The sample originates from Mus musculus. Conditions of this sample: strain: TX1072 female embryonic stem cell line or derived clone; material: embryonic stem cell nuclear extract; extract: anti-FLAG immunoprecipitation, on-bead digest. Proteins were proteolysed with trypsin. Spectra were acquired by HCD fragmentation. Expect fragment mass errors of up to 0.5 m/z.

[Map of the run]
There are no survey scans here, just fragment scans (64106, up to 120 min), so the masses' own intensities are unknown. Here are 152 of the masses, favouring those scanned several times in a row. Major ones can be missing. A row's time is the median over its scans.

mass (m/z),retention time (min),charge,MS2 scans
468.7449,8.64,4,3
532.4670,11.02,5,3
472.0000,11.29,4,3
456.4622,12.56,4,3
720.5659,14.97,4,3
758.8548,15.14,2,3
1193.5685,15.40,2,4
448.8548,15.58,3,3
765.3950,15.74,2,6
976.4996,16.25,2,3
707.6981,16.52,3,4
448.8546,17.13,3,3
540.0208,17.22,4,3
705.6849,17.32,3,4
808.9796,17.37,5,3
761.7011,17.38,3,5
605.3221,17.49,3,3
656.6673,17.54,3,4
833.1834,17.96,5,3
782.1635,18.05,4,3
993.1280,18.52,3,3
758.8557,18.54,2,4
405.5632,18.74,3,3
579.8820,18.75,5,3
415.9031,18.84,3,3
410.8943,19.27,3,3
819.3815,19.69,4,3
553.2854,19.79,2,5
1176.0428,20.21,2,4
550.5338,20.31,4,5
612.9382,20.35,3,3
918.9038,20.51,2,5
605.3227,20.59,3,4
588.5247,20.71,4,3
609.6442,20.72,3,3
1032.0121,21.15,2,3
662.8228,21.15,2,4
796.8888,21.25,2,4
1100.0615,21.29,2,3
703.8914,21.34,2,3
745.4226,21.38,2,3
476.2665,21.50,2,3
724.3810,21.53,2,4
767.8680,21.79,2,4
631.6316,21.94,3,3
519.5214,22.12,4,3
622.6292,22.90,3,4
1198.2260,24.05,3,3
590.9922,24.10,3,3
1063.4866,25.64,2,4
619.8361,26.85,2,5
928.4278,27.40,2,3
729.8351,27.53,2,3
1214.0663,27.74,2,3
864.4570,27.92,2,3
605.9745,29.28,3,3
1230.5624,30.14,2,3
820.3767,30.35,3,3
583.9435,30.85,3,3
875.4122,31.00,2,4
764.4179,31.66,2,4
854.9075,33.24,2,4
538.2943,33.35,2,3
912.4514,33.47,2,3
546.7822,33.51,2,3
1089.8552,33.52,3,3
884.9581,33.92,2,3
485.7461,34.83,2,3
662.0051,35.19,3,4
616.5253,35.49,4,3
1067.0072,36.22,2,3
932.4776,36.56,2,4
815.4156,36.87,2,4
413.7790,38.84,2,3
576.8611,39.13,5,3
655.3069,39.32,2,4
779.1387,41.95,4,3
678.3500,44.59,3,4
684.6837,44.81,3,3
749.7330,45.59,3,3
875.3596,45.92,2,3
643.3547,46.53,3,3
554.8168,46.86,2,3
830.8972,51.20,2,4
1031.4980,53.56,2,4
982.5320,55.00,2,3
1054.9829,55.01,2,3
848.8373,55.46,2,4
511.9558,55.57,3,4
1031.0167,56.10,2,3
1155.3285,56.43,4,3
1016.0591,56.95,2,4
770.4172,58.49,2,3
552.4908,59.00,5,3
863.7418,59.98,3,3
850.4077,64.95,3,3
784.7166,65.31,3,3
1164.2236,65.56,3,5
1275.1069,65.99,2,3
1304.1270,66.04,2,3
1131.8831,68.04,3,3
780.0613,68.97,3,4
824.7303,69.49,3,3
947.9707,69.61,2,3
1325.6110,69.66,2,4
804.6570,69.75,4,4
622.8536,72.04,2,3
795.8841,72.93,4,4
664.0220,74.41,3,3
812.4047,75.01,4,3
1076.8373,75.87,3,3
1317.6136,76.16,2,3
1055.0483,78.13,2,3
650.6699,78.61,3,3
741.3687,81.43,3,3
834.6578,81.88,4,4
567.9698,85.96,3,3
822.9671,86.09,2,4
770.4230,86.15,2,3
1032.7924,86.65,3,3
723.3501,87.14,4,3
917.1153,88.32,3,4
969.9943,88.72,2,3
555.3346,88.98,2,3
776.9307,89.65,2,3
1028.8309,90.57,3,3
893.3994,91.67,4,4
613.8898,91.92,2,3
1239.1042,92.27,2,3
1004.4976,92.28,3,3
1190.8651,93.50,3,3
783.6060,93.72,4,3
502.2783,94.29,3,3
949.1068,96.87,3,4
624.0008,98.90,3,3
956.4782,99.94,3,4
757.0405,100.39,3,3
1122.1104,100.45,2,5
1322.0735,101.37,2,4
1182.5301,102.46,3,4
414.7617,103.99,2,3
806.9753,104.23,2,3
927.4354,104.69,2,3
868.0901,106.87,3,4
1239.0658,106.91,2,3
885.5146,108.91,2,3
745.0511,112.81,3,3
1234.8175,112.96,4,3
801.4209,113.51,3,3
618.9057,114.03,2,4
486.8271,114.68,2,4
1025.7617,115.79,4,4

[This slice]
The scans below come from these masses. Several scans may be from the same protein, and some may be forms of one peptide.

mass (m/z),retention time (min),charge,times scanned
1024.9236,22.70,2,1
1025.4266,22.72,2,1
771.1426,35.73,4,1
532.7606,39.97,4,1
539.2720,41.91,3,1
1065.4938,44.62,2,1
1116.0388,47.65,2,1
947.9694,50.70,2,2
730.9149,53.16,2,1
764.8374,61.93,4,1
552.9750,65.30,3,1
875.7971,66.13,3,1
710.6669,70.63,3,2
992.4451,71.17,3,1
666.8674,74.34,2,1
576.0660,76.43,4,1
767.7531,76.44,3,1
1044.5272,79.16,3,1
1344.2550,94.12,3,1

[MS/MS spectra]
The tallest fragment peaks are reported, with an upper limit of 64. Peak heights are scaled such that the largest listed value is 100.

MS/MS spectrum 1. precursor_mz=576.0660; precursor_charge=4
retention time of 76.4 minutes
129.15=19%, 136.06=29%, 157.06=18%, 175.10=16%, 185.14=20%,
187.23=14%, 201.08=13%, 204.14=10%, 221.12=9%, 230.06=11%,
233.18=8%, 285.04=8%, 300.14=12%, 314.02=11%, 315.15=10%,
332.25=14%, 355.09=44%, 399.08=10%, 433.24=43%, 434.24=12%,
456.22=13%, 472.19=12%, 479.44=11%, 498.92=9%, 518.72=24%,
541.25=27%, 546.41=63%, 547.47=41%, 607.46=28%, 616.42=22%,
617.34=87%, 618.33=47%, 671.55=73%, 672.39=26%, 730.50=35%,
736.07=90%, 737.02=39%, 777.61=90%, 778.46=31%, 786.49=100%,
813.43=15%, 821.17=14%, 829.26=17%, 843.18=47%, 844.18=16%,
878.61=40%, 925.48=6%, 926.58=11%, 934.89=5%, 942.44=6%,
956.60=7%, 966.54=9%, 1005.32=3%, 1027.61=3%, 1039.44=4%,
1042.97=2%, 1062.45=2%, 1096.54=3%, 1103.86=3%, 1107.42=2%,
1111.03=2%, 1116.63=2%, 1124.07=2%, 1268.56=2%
Interpreted peaks: 204.14 [y2], 332.25 [y3], 433.24 [y4], 546.41 [y5], 617.34 [y6], 730.50 [y7], 607.46 [b10++], 671.55 [b11++], 736.07 [b12++], 786.49 [b13++], 843.18 [b14++], 878.61 [b15++], 934.89 [b16++], 129.15 [y1-H2O], 813.43 [y8-H2O], 942.44 [y9-H2O], 966.54 [b8-NH3], 777.61 [b13-H2O++], 434.24 [y4 M+1], 618.33 [y6 M+1]
Assignment: DRLLDTLRETQETLALTQGK
How sure: good
From: Liprin-alpha 1 (Ppfia1, B8QI33)

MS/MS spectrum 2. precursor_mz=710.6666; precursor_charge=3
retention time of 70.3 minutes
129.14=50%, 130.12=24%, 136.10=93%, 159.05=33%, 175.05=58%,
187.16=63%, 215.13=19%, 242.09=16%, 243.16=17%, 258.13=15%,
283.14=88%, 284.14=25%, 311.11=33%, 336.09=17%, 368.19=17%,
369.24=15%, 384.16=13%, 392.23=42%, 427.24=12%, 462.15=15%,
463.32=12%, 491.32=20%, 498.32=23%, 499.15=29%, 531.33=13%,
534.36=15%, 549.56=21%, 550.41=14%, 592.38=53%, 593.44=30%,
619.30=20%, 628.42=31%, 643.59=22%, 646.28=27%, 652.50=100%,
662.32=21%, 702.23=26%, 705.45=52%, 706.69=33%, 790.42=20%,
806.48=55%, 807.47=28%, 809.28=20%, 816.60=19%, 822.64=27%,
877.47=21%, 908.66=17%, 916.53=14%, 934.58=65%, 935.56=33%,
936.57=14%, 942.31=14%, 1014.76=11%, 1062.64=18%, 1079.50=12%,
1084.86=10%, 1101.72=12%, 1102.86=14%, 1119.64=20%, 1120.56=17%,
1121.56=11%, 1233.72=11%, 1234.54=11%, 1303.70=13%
Interpreted peaks: 175.05 [y1], 619.30 [y6], 1062.64 [y11], 1233.72 [y13], 646.28 [y14++ or b13-H2O++], 159.05 [imm W], 1234.54 [y13 M+1]
Assignment: WETLNPVGGNPGSDSASQASR
How sure: good
From: Kinesin-like protein KIF14 (Kif14, L0N7N1)

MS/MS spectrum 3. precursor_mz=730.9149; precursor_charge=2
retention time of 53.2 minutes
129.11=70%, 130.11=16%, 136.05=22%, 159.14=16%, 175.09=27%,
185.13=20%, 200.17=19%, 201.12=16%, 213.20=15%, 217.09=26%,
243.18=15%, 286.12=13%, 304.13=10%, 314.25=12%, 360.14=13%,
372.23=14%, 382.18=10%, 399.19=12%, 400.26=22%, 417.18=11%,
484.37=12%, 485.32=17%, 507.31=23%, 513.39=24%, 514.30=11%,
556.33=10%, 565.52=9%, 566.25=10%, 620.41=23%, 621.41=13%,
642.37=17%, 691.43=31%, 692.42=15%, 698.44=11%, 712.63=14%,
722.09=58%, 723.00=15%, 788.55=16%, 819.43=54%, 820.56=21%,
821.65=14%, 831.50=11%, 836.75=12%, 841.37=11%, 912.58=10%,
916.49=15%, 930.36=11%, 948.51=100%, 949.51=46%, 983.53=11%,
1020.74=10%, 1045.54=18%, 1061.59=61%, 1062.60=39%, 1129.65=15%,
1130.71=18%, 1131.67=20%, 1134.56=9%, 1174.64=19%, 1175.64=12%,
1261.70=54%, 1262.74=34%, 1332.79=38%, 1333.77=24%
Interpreted peaks: 175.09 [y1], 360.14 [y3], 507.31 [y4], 620.41 [y5], 691.43 [y6], 819.43 [y7], 948.51 [y8], 1061.59 [y9], 1174.64 [y10], 1261.70 [y11], 1332.79 [y12], 200.17 [b2], 400.26 [b4], 513.39 [b5], 642.37 [b6], 841.37 [b8], 382.18 [b4-H2O], 372.23 [a4], 485.32 [a5], 722.09 [p-H2O++], 514.30 [b5 M+1], 692.42 [y6 M+1], 820.56 [y7 M+1], 949.51 [y8 M+1], 1062.60 [y9 M+1], 1175.64 [y10 M+1], 1262.74 [y11 M+1], 1333.77 [y12 M+1]
Assignment: KASLLEQALFNAR
How sure: firm
From: Microtubule-actin cross-linking factor 1, isoforms 6/7 (Macf1, Q69ZZ9)

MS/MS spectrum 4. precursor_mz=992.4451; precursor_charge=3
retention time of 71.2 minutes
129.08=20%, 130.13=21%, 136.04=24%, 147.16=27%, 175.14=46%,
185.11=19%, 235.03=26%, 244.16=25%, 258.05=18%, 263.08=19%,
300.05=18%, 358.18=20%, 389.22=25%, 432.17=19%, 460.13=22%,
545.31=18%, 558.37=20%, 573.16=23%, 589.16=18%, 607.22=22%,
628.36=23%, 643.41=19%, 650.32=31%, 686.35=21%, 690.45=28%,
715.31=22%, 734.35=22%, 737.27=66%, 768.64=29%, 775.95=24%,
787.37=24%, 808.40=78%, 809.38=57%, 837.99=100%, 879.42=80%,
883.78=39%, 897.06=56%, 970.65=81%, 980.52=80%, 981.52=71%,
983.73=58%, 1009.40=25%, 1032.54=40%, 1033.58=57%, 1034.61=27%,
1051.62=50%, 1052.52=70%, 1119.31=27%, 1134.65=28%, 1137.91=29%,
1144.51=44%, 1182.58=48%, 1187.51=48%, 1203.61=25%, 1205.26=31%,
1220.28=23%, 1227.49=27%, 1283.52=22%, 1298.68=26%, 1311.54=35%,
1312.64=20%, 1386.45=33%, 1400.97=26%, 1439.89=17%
Interpreted peaks: nothing assigned
Assignment: unidentified

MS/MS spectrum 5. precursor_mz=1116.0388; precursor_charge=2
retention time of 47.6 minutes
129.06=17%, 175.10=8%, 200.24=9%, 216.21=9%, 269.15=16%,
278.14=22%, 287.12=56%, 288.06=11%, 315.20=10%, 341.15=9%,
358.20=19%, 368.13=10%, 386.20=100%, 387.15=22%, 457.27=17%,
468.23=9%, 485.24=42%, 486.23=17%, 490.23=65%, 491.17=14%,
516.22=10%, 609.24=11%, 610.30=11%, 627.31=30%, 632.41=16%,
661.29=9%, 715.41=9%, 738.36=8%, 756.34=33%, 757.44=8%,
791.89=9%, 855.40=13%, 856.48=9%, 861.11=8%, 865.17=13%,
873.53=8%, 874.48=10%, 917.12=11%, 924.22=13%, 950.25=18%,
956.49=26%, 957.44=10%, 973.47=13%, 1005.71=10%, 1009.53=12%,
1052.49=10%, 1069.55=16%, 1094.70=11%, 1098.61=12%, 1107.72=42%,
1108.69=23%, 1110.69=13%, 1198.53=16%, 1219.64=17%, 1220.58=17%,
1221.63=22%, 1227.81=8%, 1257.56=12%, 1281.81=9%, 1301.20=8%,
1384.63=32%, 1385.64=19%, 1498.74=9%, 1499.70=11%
Interpreted peaks: 278.14 [y2], 490.23 [y4], 627.31 [y5], 756.34 [y6], 855.40 [y7], 956.49 [y8], 1069.55 [y9], 1198.53 [y10], 1384.63 [y12], 1498.74 [y13], 287.12 [b3], 386.20 [b4], 485.24 [b5], 632.41 [b6], 129.06 [y1-H2O], 609.24 [y5-H2O], 610.30 [y5-NH3], 738.36 [y6-H2O], 1052.49 [y9-NH3], 269.15 [b3-H2O], 368.13 [b4-H2O], 468.23 [b5-NH3], 715.41 [b7-H2O], 1257.56 [b12-H2O], 358.20 [a4], 457.27 [a5], 387.15 [b4 M+1], 486.23 [b5 M+1], 491.17 [y4 M+1], 757.44 [y6 M+1], 856.48 [y7 M+1], 957.44 [y8 M+1], 1385.64 [y12 M+1]
Assignment: ASQVVFTNGEEITVEHPDMK
How sure: firm
From: Kinesin-like protein KIF14 (Kif14, L0N7N1)

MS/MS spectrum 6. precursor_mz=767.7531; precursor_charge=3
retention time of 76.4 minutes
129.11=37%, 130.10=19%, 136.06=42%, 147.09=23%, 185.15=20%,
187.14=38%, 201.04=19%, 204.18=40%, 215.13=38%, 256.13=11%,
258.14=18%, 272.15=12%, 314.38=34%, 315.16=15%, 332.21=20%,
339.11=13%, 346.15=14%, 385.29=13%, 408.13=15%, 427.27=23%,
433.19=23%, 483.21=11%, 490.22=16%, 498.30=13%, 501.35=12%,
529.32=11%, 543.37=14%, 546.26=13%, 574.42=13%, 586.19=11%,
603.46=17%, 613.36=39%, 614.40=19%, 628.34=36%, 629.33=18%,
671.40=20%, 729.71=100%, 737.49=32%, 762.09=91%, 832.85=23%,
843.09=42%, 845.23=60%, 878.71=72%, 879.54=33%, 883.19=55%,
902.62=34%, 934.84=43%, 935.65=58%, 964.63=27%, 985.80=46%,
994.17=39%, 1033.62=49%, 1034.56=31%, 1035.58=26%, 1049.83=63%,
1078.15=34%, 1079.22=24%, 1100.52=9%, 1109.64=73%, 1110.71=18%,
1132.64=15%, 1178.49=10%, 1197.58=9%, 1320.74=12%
The same neutral mass as scan 1, at another charge and at about the same time. Recurring here: scan 1's b11++, b14++, b15++, b16++, y2, y3, y4 and y5.
Interpreted peaks: 147.09 [y1], 204.18 [y2], 332.21 [y3], 433.19 [y4], 546.26 [y5], 845.23 [y15++], 902.62 [y16++], 729.71 [y19+++], 272.15 [b2], 385.29 [b3], 498.30 [b4], 613.36 [b5], 671.40 [b11++], 843.09 [b14++], 878.71 [b15++], 934.84 [b16++], 985.80 [b17++], 1049.83 [b18++], 1078.15 [b19++], 129.11 [y1-H2O], 529.32 [y5-NH3], 586.19 [b15+++ or y11-H2O++], 762.09 [p-H2O+++], 614.40 [b5 M+1]
Assignment: DRLLDTLRETQETLALTQGK
How sure: firm
From: Liprin-alpha 1 (Ppfia1, B8QI33)

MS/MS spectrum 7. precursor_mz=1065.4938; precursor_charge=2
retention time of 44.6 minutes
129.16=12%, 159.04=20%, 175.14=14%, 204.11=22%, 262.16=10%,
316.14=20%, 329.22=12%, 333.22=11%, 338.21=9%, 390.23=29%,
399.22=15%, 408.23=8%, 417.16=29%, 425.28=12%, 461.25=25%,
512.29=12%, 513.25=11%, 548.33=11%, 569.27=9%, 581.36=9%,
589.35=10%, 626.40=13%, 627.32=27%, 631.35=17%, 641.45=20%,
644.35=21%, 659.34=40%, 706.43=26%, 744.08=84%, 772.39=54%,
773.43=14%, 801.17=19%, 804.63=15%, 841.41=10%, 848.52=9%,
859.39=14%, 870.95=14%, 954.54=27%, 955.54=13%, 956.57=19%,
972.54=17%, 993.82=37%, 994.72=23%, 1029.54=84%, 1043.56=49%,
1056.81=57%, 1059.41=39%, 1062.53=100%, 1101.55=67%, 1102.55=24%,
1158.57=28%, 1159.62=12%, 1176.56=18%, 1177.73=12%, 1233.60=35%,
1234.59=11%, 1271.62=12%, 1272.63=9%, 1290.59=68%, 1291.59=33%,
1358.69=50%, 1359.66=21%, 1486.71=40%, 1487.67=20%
The same neutral mass as scan 2, in a different charge state, but 26 min earlier. The peaks in common include scan 2's y1, y11 and y13.
Interpreted peaks: 175.14 [y1], 262.16 [y2], 333.22 [y3], 461.25 [y4], 548.33 [y5], 706.43 [y7], 1062.53 [y11], 1176.56 [y12], 1233.60 [y13], 1290.59 [y14], 1486.71 [y16], 744.08 [y16++], 801.17 [y17++], 972.54 [y20++], 316.14 [b2], 417.16 [b3], 644.35 [b5], 954.54 [b9], 1158.57 [y12-H2O], 399.22 [b3-H2O], 512.29 [b4-H2O], 626.40 [b5-H2O], 627.32 [b5-NH3], 1056.81 [p-H2O++], 955.54 [b9 M+1], 1159.62 [y12-H2O M+1], 1177.73 [y12 M+1], 1234.59 [y13 M+1], 1291.59 [y14 M+1], 1487.67 [y16 M+1]
Assignment: WETLNPVGGNPGSDSASQASR
How sure: firm
From: Kinesin-like protein KIF14 (Kif14, L0N7N1)

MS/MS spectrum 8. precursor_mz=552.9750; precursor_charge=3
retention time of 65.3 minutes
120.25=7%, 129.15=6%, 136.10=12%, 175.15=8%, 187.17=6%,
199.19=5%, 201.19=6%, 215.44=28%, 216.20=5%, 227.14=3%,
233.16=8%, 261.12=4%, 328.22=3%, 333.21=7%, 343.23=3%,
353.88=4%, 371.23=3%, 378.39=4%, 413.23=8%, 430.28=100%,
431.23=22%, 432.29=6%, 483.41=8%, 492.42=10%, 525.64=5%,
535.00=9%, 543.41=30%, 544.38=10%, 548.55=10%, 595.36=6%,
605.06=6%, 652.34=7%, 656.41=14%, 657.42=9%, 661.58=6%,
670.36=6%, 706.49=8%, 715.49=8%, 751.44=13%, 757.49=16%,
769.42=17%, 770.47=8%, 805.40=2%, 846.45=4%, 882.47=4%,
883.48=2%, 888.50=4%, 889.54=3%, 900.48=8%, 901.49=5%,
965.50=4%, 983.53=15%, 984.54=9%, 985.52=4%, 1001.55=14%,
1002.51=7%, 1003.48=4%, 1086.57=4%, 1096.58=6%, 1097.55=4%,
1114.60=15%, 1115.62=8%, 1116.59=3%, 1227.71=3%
Interpreted peaks: 175.15 [y1], 333.21 [y3], 430.28 [y4], 543.41 [y5], 656.41 [y6], 757.49 [y7], 888.50 [y8], 670.36 [b6], 769.42 [b7], 900.48 [b8], 1001.55 [b9], 1114.60 [b10], 1227.71 [b11], 413.23 [y4-NH3], 595.36 [b5-H2O], 652.34 [b6-H2O], 751.44 [b7-H2O], 882.47 [b8-H2O], 983.53 [b9-H2O], 492.42 [b9-H2O++], 1096.58 [b10-H2O], 201.19 [a2], 431.23 [y4 M+1], 544.38 [y5 M+1], 770.47 [b7 M+1], 889.54 [y8 M+1], 901.49 [b8 M+1], 984.54 [b9-H2O M+1], 1002.51 [b9 M+1], 1115.62 [b10 M+1]
Assignment: EVDRLGVMTLLPASR
How sure: firm
From: a variant or close relative of Liprin-alpha 1 (Ppfia1, B8QI33)

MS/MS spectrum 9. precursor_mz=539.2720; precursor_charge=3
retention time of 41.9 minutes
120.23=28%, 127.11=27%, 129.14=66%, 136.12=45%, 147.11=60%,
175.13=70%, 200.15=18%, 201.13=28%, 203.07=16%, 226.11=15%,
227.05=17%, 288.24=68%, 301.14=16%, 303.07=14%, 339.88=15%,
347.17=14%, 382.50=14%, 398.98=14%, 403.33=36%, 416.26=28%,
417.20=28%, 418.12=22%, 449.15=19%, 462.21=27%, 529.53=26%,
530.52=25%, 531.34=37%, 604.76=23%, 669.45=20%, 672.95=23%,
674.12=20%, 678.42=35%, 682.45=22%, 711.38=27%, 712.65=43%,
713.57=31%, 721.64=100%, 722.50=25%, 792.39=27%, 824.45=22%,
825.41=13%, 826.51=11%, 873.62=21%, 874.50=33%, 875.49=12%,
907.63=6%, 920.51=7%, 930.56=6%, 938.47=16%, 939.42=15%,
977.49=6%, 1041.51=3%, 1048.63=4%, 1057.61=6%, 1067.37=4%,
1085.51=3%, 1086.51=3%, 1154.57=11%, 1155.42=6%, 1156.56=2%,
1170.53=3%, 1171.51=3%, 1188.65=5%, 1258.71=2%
Interpreted peaks: 288.24 [y2], 403.33 [y3], 531.34 [y4], 678.42 [y5], 339.88 [y5++], 792.39 [y6], 1188.65 [y10], 672.95 [y11++], 449.15 [y11+++], 711.38 [b7], 824.45 [b8], 938.47 [b9], 1085.51 [b10], 347.17 [b7-H2O++], 920.51 [b9-H2O], 147.11 [a2], 1057.61 [a10], 175.13 [y1 or b2], 712.65 [b13-H2O++ or y12-H2O++], 721.64 [y12++ or b13++], 120.23 [imm F], 825.41 [b8 M+1]
Assignment: ACPRPEGLNFQDLR
How sure: firm
From: Replication protein A 32 kDa subunit (Rpa2, Q62193)

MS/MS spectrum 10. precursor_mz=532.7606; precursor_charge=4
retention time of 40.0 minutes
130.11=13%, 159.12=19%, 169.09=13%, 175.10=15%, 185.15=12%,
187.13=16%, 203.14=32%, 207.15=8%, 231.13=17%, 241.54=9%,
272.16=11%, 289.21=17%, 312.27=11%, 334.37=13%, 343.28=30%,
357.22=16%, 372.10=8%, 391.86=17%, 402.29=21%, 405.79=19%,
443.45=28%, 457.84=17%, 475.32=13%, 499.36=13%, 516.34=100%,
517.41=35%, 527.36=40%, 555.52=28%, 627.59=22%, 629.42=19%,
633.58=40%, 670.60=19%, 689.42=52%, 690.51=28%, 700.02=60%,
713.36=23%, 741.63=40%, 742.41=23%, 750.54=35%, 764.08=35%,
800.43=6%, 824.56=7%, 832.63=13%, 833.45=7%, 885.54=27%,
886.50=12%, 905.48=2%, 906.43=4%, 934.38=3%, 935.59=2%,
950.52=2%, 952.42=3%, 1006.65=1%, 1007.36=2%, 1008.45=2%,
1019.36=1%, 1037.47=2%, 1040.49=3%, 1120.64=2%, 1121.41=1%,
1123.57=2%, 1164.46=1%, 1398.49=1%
Interpreted peaks: 175.10 [y1], 289.21 [y2], 402.29 [y3], 516.34 [y4], 629.42 [y5], 1120.64 [y9], 764.08 [y12++], 832.63 [y13++], 555.52 [y13+++], 906.43 [y14++], 633.58 [y15+++], 231.13 [b2], 689.42 [b6], 1008.45 [b8], 1123.57 [b9], 700.02 [b11++], 750.54 [b12++], 272.16 [y2-NH3], 499.36 [y4-NH3], 713.36 [y6-NH3], 741.63 [b12-H2O++], 203.14 [a2], 517.41 [y4 M+1], 690.51 [b6 M+1]
Assignment: TESFHSYRDFQTLNLNR
How sure: firm
From: BTB/POZ domain-containing protein KCTD3 (Kctd3, Q8BFX3)

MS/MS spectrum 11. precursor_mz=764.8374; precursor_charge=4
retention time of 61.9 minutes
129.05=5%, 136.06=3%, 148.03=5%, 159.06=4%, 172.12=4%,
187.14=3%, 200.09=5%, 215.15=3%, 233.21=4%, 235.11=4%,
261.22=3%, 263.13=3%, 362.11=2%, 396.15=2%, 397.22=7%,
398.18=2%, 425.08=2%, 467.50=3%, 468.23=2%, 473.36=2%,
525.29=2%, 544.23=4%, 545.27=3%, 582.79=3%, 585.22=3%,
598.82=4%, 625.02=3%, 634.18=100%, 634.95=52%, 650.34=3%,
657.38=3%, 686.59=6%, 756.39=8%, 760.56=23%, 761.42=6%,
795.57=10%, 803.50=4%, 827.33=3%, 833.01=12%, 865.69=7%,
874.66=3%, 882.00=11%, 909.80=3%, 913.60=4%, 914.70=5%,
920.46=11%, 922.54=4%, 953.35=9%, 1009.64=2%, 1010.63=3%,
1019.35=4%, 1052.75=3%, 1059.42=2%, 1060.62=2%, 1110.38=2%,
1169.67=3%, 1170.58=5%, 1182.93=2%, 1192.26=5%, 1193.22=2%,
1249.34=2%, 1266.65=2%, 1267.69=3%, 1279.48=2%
Interpreted peaks: 148.03 [y1], 650.34 [y6], 525.29 [y9++], 582.79 [y10++], 1279.48 [y11], 1192.26 [y21++], 833.01 [y22+++], 882.00 [y23+++], 920.46 [y24+++], 953.35 [y25+++], 200.09 [b2], 396.15 [b4-H2O], 397.22 [b4-NH3], 544.23 [b5-NH3], 657.38 [b6-NH3], 1059.42 [b10-H2O], 172.12 [a2], 760.56 [p-H2O++++], 136.06 [imm Y], 398.18 [b4-NH3 M+1]
Assignment: QAVDFLCNEGHIYSTVDDDHFKSTDAE
How sure: firm
From: Replication protein A 32 kDa subunit (Rpa2, Q62193)

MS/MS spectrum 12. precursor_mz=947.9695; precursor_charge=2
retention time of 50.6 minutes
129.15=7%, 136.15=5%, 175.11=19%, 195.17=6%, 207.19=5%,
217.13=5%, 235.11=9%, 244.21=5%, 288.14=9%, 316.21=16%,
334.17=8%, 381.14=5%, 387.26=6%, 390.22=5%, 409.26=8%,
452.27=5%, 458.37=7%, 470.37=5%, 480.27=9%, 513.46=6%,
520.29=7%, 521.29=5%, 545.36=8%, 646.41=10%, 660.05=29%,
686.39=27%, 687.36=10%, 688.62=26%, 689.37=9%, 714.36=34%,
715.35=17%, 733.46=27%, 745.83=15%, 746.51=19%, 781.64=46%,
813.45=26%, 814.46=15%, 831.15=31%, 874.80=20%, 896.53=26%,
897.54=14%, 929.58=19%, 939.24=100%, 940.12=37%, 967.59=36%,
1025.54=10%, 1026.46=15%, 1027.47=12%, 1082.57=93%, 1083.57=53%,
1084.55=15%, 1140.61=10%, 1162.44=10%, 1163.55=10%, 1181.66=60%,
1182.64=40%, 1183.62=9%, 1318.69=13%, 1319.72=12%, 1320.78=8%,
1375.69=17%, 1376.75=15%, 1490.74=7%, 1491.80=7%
Interpreted peaks: 175.11 [y1], 288.14 [y2], 458.37 [y4], 545.36 [y5], 646.41 [y6], 733.46 [y7], 896.53 [y8], 967.59 [y9], 1082.57 [y10], 1181.66 [y11], 1318.69 [y12], 660.05 [y12++], 1375.69 [y13], 688.62 [y13++], 781.64 [y15++], 831.15 [y16++], 874.80 [y17++], 235.11 [b2], 334.17 [b3], 520.29 [b5], 714.36 [b7], 813.45 [b8], 1162.44 [b11], 1163.55 [y11-H2O], 217.13 [b2-H2O], 316.21 [b3-H2O], 207.19 [a2], 686.39 [a7], 745.83 [y14++ or b15-H2O++], 939.24 [p-H2O++], 136.15 [imm Y], 715.35 [b7 M+1], 814.46 [b8 M+1], 897.54 [y8 M+1], 1083.57 [y10 M+1], 1182.64 [y11 M+1], 1319.72 [y12 M+1], 1376.75 [y13 M+1]
Assignment: FSVADGHVDAYSTSAVLR
How sure: firm
From: Liprin-alpha 1 (Ppfia1, B8QI33)

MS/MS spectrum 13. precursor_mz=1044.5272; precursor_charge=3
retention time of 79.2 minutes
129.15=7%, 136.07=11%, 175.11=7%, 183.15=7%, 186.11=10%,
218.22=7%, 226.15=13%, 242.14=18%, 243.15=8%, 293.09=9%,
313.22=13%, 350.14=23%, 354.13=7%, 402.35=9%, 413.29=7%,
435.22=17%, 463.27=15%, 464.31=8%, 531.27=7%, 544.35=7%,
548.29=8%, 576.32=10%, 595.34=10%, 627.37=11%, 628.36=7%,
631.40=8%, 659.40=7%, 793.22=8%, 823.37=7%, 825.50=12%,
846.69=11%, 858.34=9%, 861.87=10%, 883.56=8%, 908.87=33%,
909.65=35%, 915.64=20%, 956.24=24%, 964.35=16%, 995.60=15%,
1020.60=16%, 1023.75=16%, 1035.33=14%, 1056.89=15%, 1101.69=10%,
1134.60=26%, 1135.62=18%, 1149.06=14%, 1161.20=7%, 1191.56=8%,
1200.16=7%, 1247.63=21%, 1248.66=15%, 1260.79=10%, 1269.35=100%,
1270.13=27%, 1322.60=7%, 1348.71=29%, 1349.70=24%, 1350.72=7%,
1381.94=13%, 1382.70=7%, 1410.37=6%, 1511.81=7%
Interpreted peaks: 631.40 [y5], 915.64 [y8], 1191.56 [y10], 956.24 [y17++], 1020.60 [y18++], 1269.35 [y23++], 846.69 [y23+++], 1381.94 [y25++], 1410.37 [y26++], 964.35 [y27+++], 242.14 [b2], 313.22 [b3], 595.34 [b6], 129.15 [y1-H2O], 1348.71 [y12-NH3], 858.34 [y7 or y15++], 1260.79 [y11-H2O or y23-NH3++], 136.07 [imm Y], 1349.70 [y12-NH3 M+1]
Assignment: IQAGPQPEEAAEPVDFSSSYLGQVLNTRK
How sure: good
From: Spindle and centriole-associated protein 1 (Spice1, Q8C804)

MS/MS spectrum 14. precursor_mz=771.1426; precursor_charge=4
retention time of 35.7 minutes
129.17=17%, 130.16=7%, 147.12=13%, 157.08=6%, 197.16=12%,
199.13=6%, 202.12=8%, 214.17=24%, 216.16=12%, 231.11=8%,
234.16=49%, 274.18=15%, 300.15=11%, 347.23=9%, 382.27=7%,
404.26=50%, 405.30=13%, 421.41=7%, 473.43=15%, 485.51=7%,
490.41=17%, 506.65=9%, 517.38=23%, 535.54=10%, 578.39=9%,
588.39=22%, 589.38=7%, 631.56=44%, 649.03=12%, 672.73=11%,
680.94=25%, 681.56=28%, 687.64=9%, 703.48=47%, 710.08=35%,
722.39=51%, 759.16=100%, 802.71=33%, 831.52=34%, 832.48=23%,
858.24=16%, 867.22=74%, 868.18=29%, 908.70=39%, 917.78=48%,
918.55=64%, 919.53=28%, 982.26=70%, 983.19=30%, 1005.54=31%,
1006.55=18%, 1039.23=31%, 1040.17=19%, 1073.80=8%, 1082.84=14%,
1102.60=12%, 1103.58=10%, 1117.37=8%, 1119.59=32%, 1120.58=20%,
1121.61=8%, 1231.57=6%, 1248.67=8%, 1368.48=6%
Interpreted peaks: 147.12 [y1], 234.16 [y2], 347.23 [y3], 404.26 [y4], 517.38 [y5], 588.39 [y6], 703.48 [y7], 831.52 [y8], 918.55 [y9], 1005.54 [y10], 1119.59 [y11], 1248.67 [y12], 214.17 [b2], 578.39 [b6], 382.27 [b8++], 490.41 [b10++], 631.56 [b13++], 680.94 [b14++], 473.43 [b15+++], 759.16 [b16++], 506.65 [b16+++], 802.71 [b17++], 535.54 [b17+++], 867.22 [b18++], 917.78 [b19++], 982.26 [b20++], 1039.23 [b21++], 1082.84 [b22++], 722.39 [b22+++], 1368.48 [b28++], 129.17 [y1-H2O], 216.16 [y2-H2O], 1102.60 [y11-NH3], 1231.57 [y12-NH3], 197.16 [b2-NH3], 908.70 [b19-H2O++], 1073.80 [b22-H2O++], 405.30 [y4 M+1], 589.38 [y6 M+1], 832.48 [y8 M+1], 919.53 [y9 M+1], 1006.55 [y10 M+1], 1103.58 [y11-NH3 M+1], 1120.58 [y11 M+1]
Assignment: GRPGPLGKESPGQVGVSETENSSQDALGLSK
How sure: firm
From: Liprin-alpha 1 (Ppfia1, B8QI33)

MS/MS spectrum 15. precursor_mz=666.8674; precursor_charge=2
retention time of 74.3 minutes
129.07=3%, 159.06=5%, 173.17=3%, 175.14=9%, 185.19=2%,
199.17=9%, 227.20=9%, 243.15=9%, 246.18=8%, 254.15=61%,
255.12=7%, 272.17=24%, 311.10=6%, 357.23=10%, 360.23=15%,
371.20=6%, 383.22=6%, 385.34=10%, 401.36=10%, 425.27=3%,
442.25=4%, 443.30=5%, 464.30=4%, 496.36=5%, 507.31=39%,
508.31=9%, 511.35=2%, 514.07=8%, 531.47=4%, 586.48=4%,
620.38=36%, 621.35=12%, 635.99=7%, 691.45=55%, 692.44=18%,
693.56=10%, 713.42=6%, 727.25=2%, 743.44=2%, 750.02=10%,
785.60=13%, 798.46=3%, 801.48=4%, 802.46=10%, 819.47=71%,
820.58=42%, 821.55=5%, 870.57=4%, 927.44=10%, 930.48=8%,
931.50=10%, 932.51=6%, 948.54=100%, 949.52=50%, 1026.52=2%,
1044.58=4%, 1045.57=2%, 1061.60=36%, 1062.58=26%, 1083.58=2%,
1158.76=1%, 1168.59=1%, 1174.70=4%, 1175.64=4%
Relative to scan 3, this peptide measures about 128.10 Da lighter. Recurring here: scan 3's y3, y4, y5, y6, y7, y8, y9 and y10. Moved by the same mass: that scan's b4 to 272.17 (b3 here), b5 to 385.34 (b4 here), b8 to 713.42 (b7 here).
Interpreted peaks: 175.14 [y1], 246.18 [y2], 360.23 [y3], 507.31 [y4], 620.38 [y5], 691.45 [y6], 819.47 [y7], 948.54 [y8], 1061.60 [y9], 531.47 [y9++], 1174.70 [y10], 159.06 [b2], 272.17 [b3], 385.34 [b4], 713.42 [b7], 1158.76 [b11], 801.48 [y7-H2O], 802.46 [y7-NH3], 930.48 [y8-H2O], 931.50 [y8-NH3], 1044.58 [y9-NH3], 254.15 [b3-H2O], 496.36 [b5-H2O], 357.23 [a4], 798.46 [a8], 508.31 [y4 M+1], 621.35 [y5 M+1], 692.44 [y6 M+1], 820.58 [y7 M+1], 932.51 [y8-NH3 M+1], 949.52 [y8 M+1], 1045.57 [y9-NH3 M+1], 1062.58 [y9 M+1], 1175.64 [y10 M+1]
Assignment: ASLLEQALFNAR
How sure: firm
From: Microtubule-actin cross-linking factor 1, isoforms 6/7 (Macf1, Q69ZZ9)

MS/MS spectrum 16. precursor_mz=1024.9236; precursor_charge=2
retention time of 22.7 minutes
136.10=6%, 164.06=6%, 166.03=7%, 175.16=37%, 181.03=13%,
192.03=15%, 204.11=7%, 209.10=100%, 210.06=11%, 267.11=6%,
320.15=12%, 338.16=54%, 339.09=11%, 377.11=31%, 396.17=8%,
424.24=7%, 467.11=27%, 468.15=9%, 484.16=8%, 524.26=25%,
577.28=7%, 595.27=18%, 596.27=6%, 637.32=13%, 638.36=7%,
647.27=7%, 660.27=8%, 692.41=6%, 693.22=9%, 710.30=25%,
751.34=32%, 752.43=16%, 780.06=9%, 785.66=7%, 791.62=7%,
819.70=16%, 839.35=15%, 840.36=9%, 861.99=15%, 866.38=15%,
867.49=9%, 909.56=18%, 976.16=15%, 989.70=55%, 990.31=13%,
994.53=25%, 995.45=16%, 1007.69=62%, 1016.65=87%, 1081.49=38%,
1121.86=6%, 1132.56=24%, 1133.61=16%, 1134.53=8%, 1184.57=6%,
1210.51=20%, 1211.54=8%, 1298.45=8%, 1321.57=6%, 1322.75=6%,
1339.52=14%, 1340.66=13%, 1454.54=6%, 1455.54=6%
Interpreted peaks: 175.16 [y1], 377.11 [y3], 524.26 [y4], 637.32 [y5], 751.34 [y6], 866.38 [y7], 994.53 [y8], 1081.49 [y9], 1210.51 [y10], 1339.52 [y11], 1454.54 [y12], 989.70 [y16++], 209.10 [b2], 338.16 [b3], 467.11 [b4], 595.27 [b5], 710.30 [b6], 839.35 [b7], 1298.45 [b11], 1321.57 [y11-H2O], 320.15 [b3-H2O], 577.28 [b5-H2O], 692.41 [b6-H2O], 693.22 [b6-NH3], 181.03 [a2], 468.15 [b4 M+1], 596.27 [b5 M+1], 638.36 [y5 M+1], 752.43 [y6 M+1], 840.36 [b7 M+1], 867.49 [y7 M+1], 995.45 [y8 M+1], 1211.54 [y10 M+1], 1340.66 [y11 M+1], 1455.54 [y12 M+1]
Assignment: AHEEQDEESQDNLFSDR
How sure: firm
From: Kinesin-like protein KIF14 (Kif14, L0N7N1)

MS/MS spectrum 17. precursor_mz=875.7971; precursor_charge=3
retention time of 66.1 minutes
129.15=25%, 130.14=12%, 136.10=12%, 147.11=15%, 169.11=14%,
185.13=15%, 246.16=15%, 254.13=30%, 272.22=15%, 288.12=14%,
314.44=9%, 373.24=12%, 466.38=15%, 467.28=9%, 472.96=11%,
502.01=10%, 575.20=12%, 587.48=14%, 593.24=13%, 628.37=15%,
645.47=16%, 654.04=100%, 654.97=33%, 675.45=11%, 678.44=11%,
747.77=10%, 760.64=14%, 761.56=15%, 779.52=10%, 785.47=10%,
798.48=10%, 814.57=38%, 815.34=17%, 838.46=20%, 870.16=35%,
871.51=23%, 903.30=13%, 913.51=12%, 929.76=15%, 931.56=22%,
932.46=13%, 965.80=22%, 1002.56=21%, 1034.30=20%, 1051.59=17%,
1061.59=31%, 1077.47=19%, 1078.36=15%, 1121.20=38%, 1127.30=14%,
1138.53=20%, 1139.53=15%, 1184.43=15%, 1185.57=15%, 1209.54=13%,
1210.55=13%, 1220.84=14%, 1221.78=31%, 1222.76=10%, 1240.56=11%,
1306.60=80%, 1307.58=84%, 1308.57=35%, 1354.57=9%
Interpreted peaks: 147.11 [y1], 373.24 [y3], 965.80 [y17++], 1034.30 [y18++], 1077.47 [y19++], 1121.20 [y20++], 814.57 [y22+++], 185.13 [b2], 272.22 [b3], 838.46 [b9], 1209.54 [b12], 1127.30 [b21++], 1240.56 [b23++], 129.15 [y1-H2O], 254.13 [b3-H2O], 678.44 [b7-H2O], 472.96 [y8++ or y12+++], 870.16 [p-H2O+++]
Assignment: LASLSSHAAELEEDLDTARKDLIK
How sure: firm
From: Liprin-alpha 1 (Ppfia1, B8QI33)

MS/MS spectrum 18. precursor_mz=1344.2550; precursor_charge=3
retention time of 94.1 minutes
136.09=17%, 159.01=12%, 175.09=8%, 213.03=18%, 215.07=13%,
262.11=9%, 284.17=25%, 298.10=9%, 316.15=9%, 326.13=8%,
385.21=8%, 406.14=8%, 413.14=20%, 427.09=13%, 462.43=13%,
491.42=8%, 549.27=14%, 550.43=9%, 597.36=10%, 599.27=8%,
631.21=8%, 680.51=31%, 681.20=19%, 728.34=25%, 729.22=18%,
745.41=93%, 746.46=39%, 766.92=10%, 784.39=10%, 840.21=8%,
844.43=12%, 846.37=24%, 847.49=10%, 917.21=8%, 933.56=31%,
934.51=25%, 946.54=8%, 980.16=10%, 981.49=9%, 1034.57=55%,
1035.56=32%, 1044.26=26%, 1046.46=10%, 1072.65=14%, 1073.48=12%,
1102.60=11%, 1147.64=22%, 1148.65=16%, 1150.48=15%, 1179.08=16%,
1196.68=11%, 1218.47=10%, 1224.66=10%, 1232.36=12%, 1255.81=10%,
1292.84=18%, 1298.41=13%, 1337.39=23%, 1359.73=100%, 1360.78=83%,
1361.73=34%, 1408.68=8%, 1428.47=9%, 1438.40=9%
Interpreted peaks: 175.09 [y1], 262.11 [y2], 549.27 [y5], 745.41 [y7], 846.37 [y8], 933.56 [y9], 1034.57 [y10], 1147.64 [y11], 1359.73 [y13], 680.51 [y13++], 1044.26 [y19++], 406.14 [b3], 1179.08 [b21++], 631.21 [y6-NH3], 1218.47 [b11-H2O], 215.07 [a2], 136.09 [imm Y], 159.01 [imm W], 746.46 [y7 M+1], 847.49 [y8 M+1], 1035.56 [y10 M+1], 1148.65 [y11 M+1], 1360.78 [y13 M+1]
Assignment: ELYESNGGDRDEDVFCDPADEWEPDITSTPVSSLSR
How sure: good
From: Kinesin-like protein KIF14 (Kif14, L0N7N1)

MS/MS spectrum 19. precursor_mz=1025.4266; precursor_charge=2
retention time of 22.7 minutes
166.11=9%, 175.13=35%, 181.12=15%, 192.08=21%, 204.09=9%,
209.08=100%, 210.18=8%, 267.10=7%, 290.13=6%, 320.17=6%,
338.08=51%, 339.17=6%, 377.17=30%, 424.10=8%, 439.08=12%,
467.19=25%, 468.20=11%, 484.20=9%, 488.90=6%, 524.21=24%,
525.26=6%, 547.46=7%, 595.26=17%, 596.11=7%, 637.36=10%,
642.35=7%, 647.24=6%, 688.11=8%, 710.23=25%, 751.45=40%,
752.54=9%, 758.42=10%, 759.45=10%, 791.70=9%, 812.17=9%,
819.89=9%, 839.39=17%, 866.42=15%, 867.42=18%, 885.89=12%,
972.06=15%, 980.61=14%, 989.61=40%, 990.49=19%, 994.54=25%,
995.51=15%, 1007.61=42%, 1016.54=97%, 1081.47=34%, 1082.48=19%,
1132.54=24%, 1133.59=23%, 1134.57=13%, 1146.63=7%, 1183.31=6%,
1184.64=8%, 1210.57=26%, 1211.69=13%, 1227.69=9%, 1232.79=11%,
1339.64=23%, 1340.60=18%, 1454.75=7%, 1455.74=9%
Interpreted peaks: 175.13 [y1], 290.13 [y2], 377.17 [y3], 524.21 [y4], 637.36 [y5], 751.45 [y6], 866.42 [y7], 994.54 [y8], 1081.47 [y9], 1210.57 [y10], 1339.64 [y11], 1454.75 [y12], 989.61 [y16++], 209.08 [b2], 338.08 [b3], 467.19 [b4], 595.26 [b5], 710.23 [b6], 839.39 [b7], 1183.31 [b10], 488.90 [y8-H2O++], 192.08 [b2-NH3], 320.17 [b3-H2O], 181.12 [a2], 525.26 [y4 M+1], 596.11 [b5 M+1], 752.54 [y6 M+1], 995.51 [y8 M+1], 1082.48 [y9 M+1], 1211.69 [y10 M+1], 1340.60 [y11 M+1]
Assignment: AHEEQDEESQDNLFSDR isolated at M+1
How sure: firm
From: Kinesin-like protein KIF14 (Kif14, L0N7N1)

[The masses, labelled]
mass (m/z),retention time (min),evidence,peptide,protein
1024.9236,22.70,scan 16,AHEEQDEESQDNLFSDR,Kif14
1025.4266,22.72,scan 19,AHEEQDEESQDNLFSDR isolated at M+1,Kif14
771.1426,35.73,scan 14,GRPGPLGKESPGQVGVSETENSSQDALGLSK,Ppfia1
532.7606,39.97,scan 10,TESFHSYRDFQTLNLNR,Kctd3
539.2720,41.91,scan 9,ACPRPEGLNFQDLR,Rpa2
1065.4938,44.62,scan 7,WETLNPVGGNPGSDSASQASR,Kif14
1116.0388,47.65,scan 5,ASQVVFTNGEEITVEHPDMK,Kif14
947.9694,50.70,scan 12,FSVADGHVDAYSTSAVLR,Ppfia1
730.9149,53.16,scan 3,KASLLEQALFNAR,Macf1
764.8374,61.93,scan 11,QAVDFLCNEGHIYSTVDDDHFKSTDAE,Rpa2
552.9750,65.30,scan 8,EVDRLGVMTLLPASR,a variant or close relative of Ppfia1
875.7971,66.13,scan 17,LASLSSHAAELEEDLDTARKDLIK,Ppfia1
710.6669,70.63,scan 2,WETLNPVGGNPGSDSASQASR,Kif14
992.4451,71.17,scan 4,no label,-
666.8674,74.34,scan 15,ASLLEQALFNAR,Macf1
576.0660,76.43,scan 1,DRLLDTLRETQETLALTQGK,Ppfia1
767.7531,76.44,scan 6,DRLLDTLRETQETLALTQGK,Ppfia1
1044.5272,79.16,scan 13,IQAGPQPEEAAEPVDFSSSYLGQVLNTRK,Spice1
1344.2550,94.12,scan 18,ELYESNGGDRDEDVFCDPADEWEPDITSTPVSSLSR,Kif14

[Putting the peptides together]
- Scans 1, 6, 8, 12, 14 and 17: 5 peptides of Liprin-alpha 1 (Ppfia1, B8QI33) or of its close relatives.
- Scans 2, 5, 7, 16, 18 and 19: 4 peptides of Kinesin-like protein KIF14 (Kif14, L0N7N1). These scans cover residues 131-151, 412-431, 1188-1223 and 1318-1334 of its 1674 residues.
- Scans 3 and 15: 2 peptides of Microtubule-actin cross-linking factor 1, isoforms 6/7 (Macf1, Q69ZZ9). These scans cover residues 1366-1378 of its 3305 residues.
- Scans 9 and 11: 2 peptides of Replication protein A 32 kDa subunit (Rpa2, Q62193). These scans cover residues 218-231 and 244-270 of its 270 residues.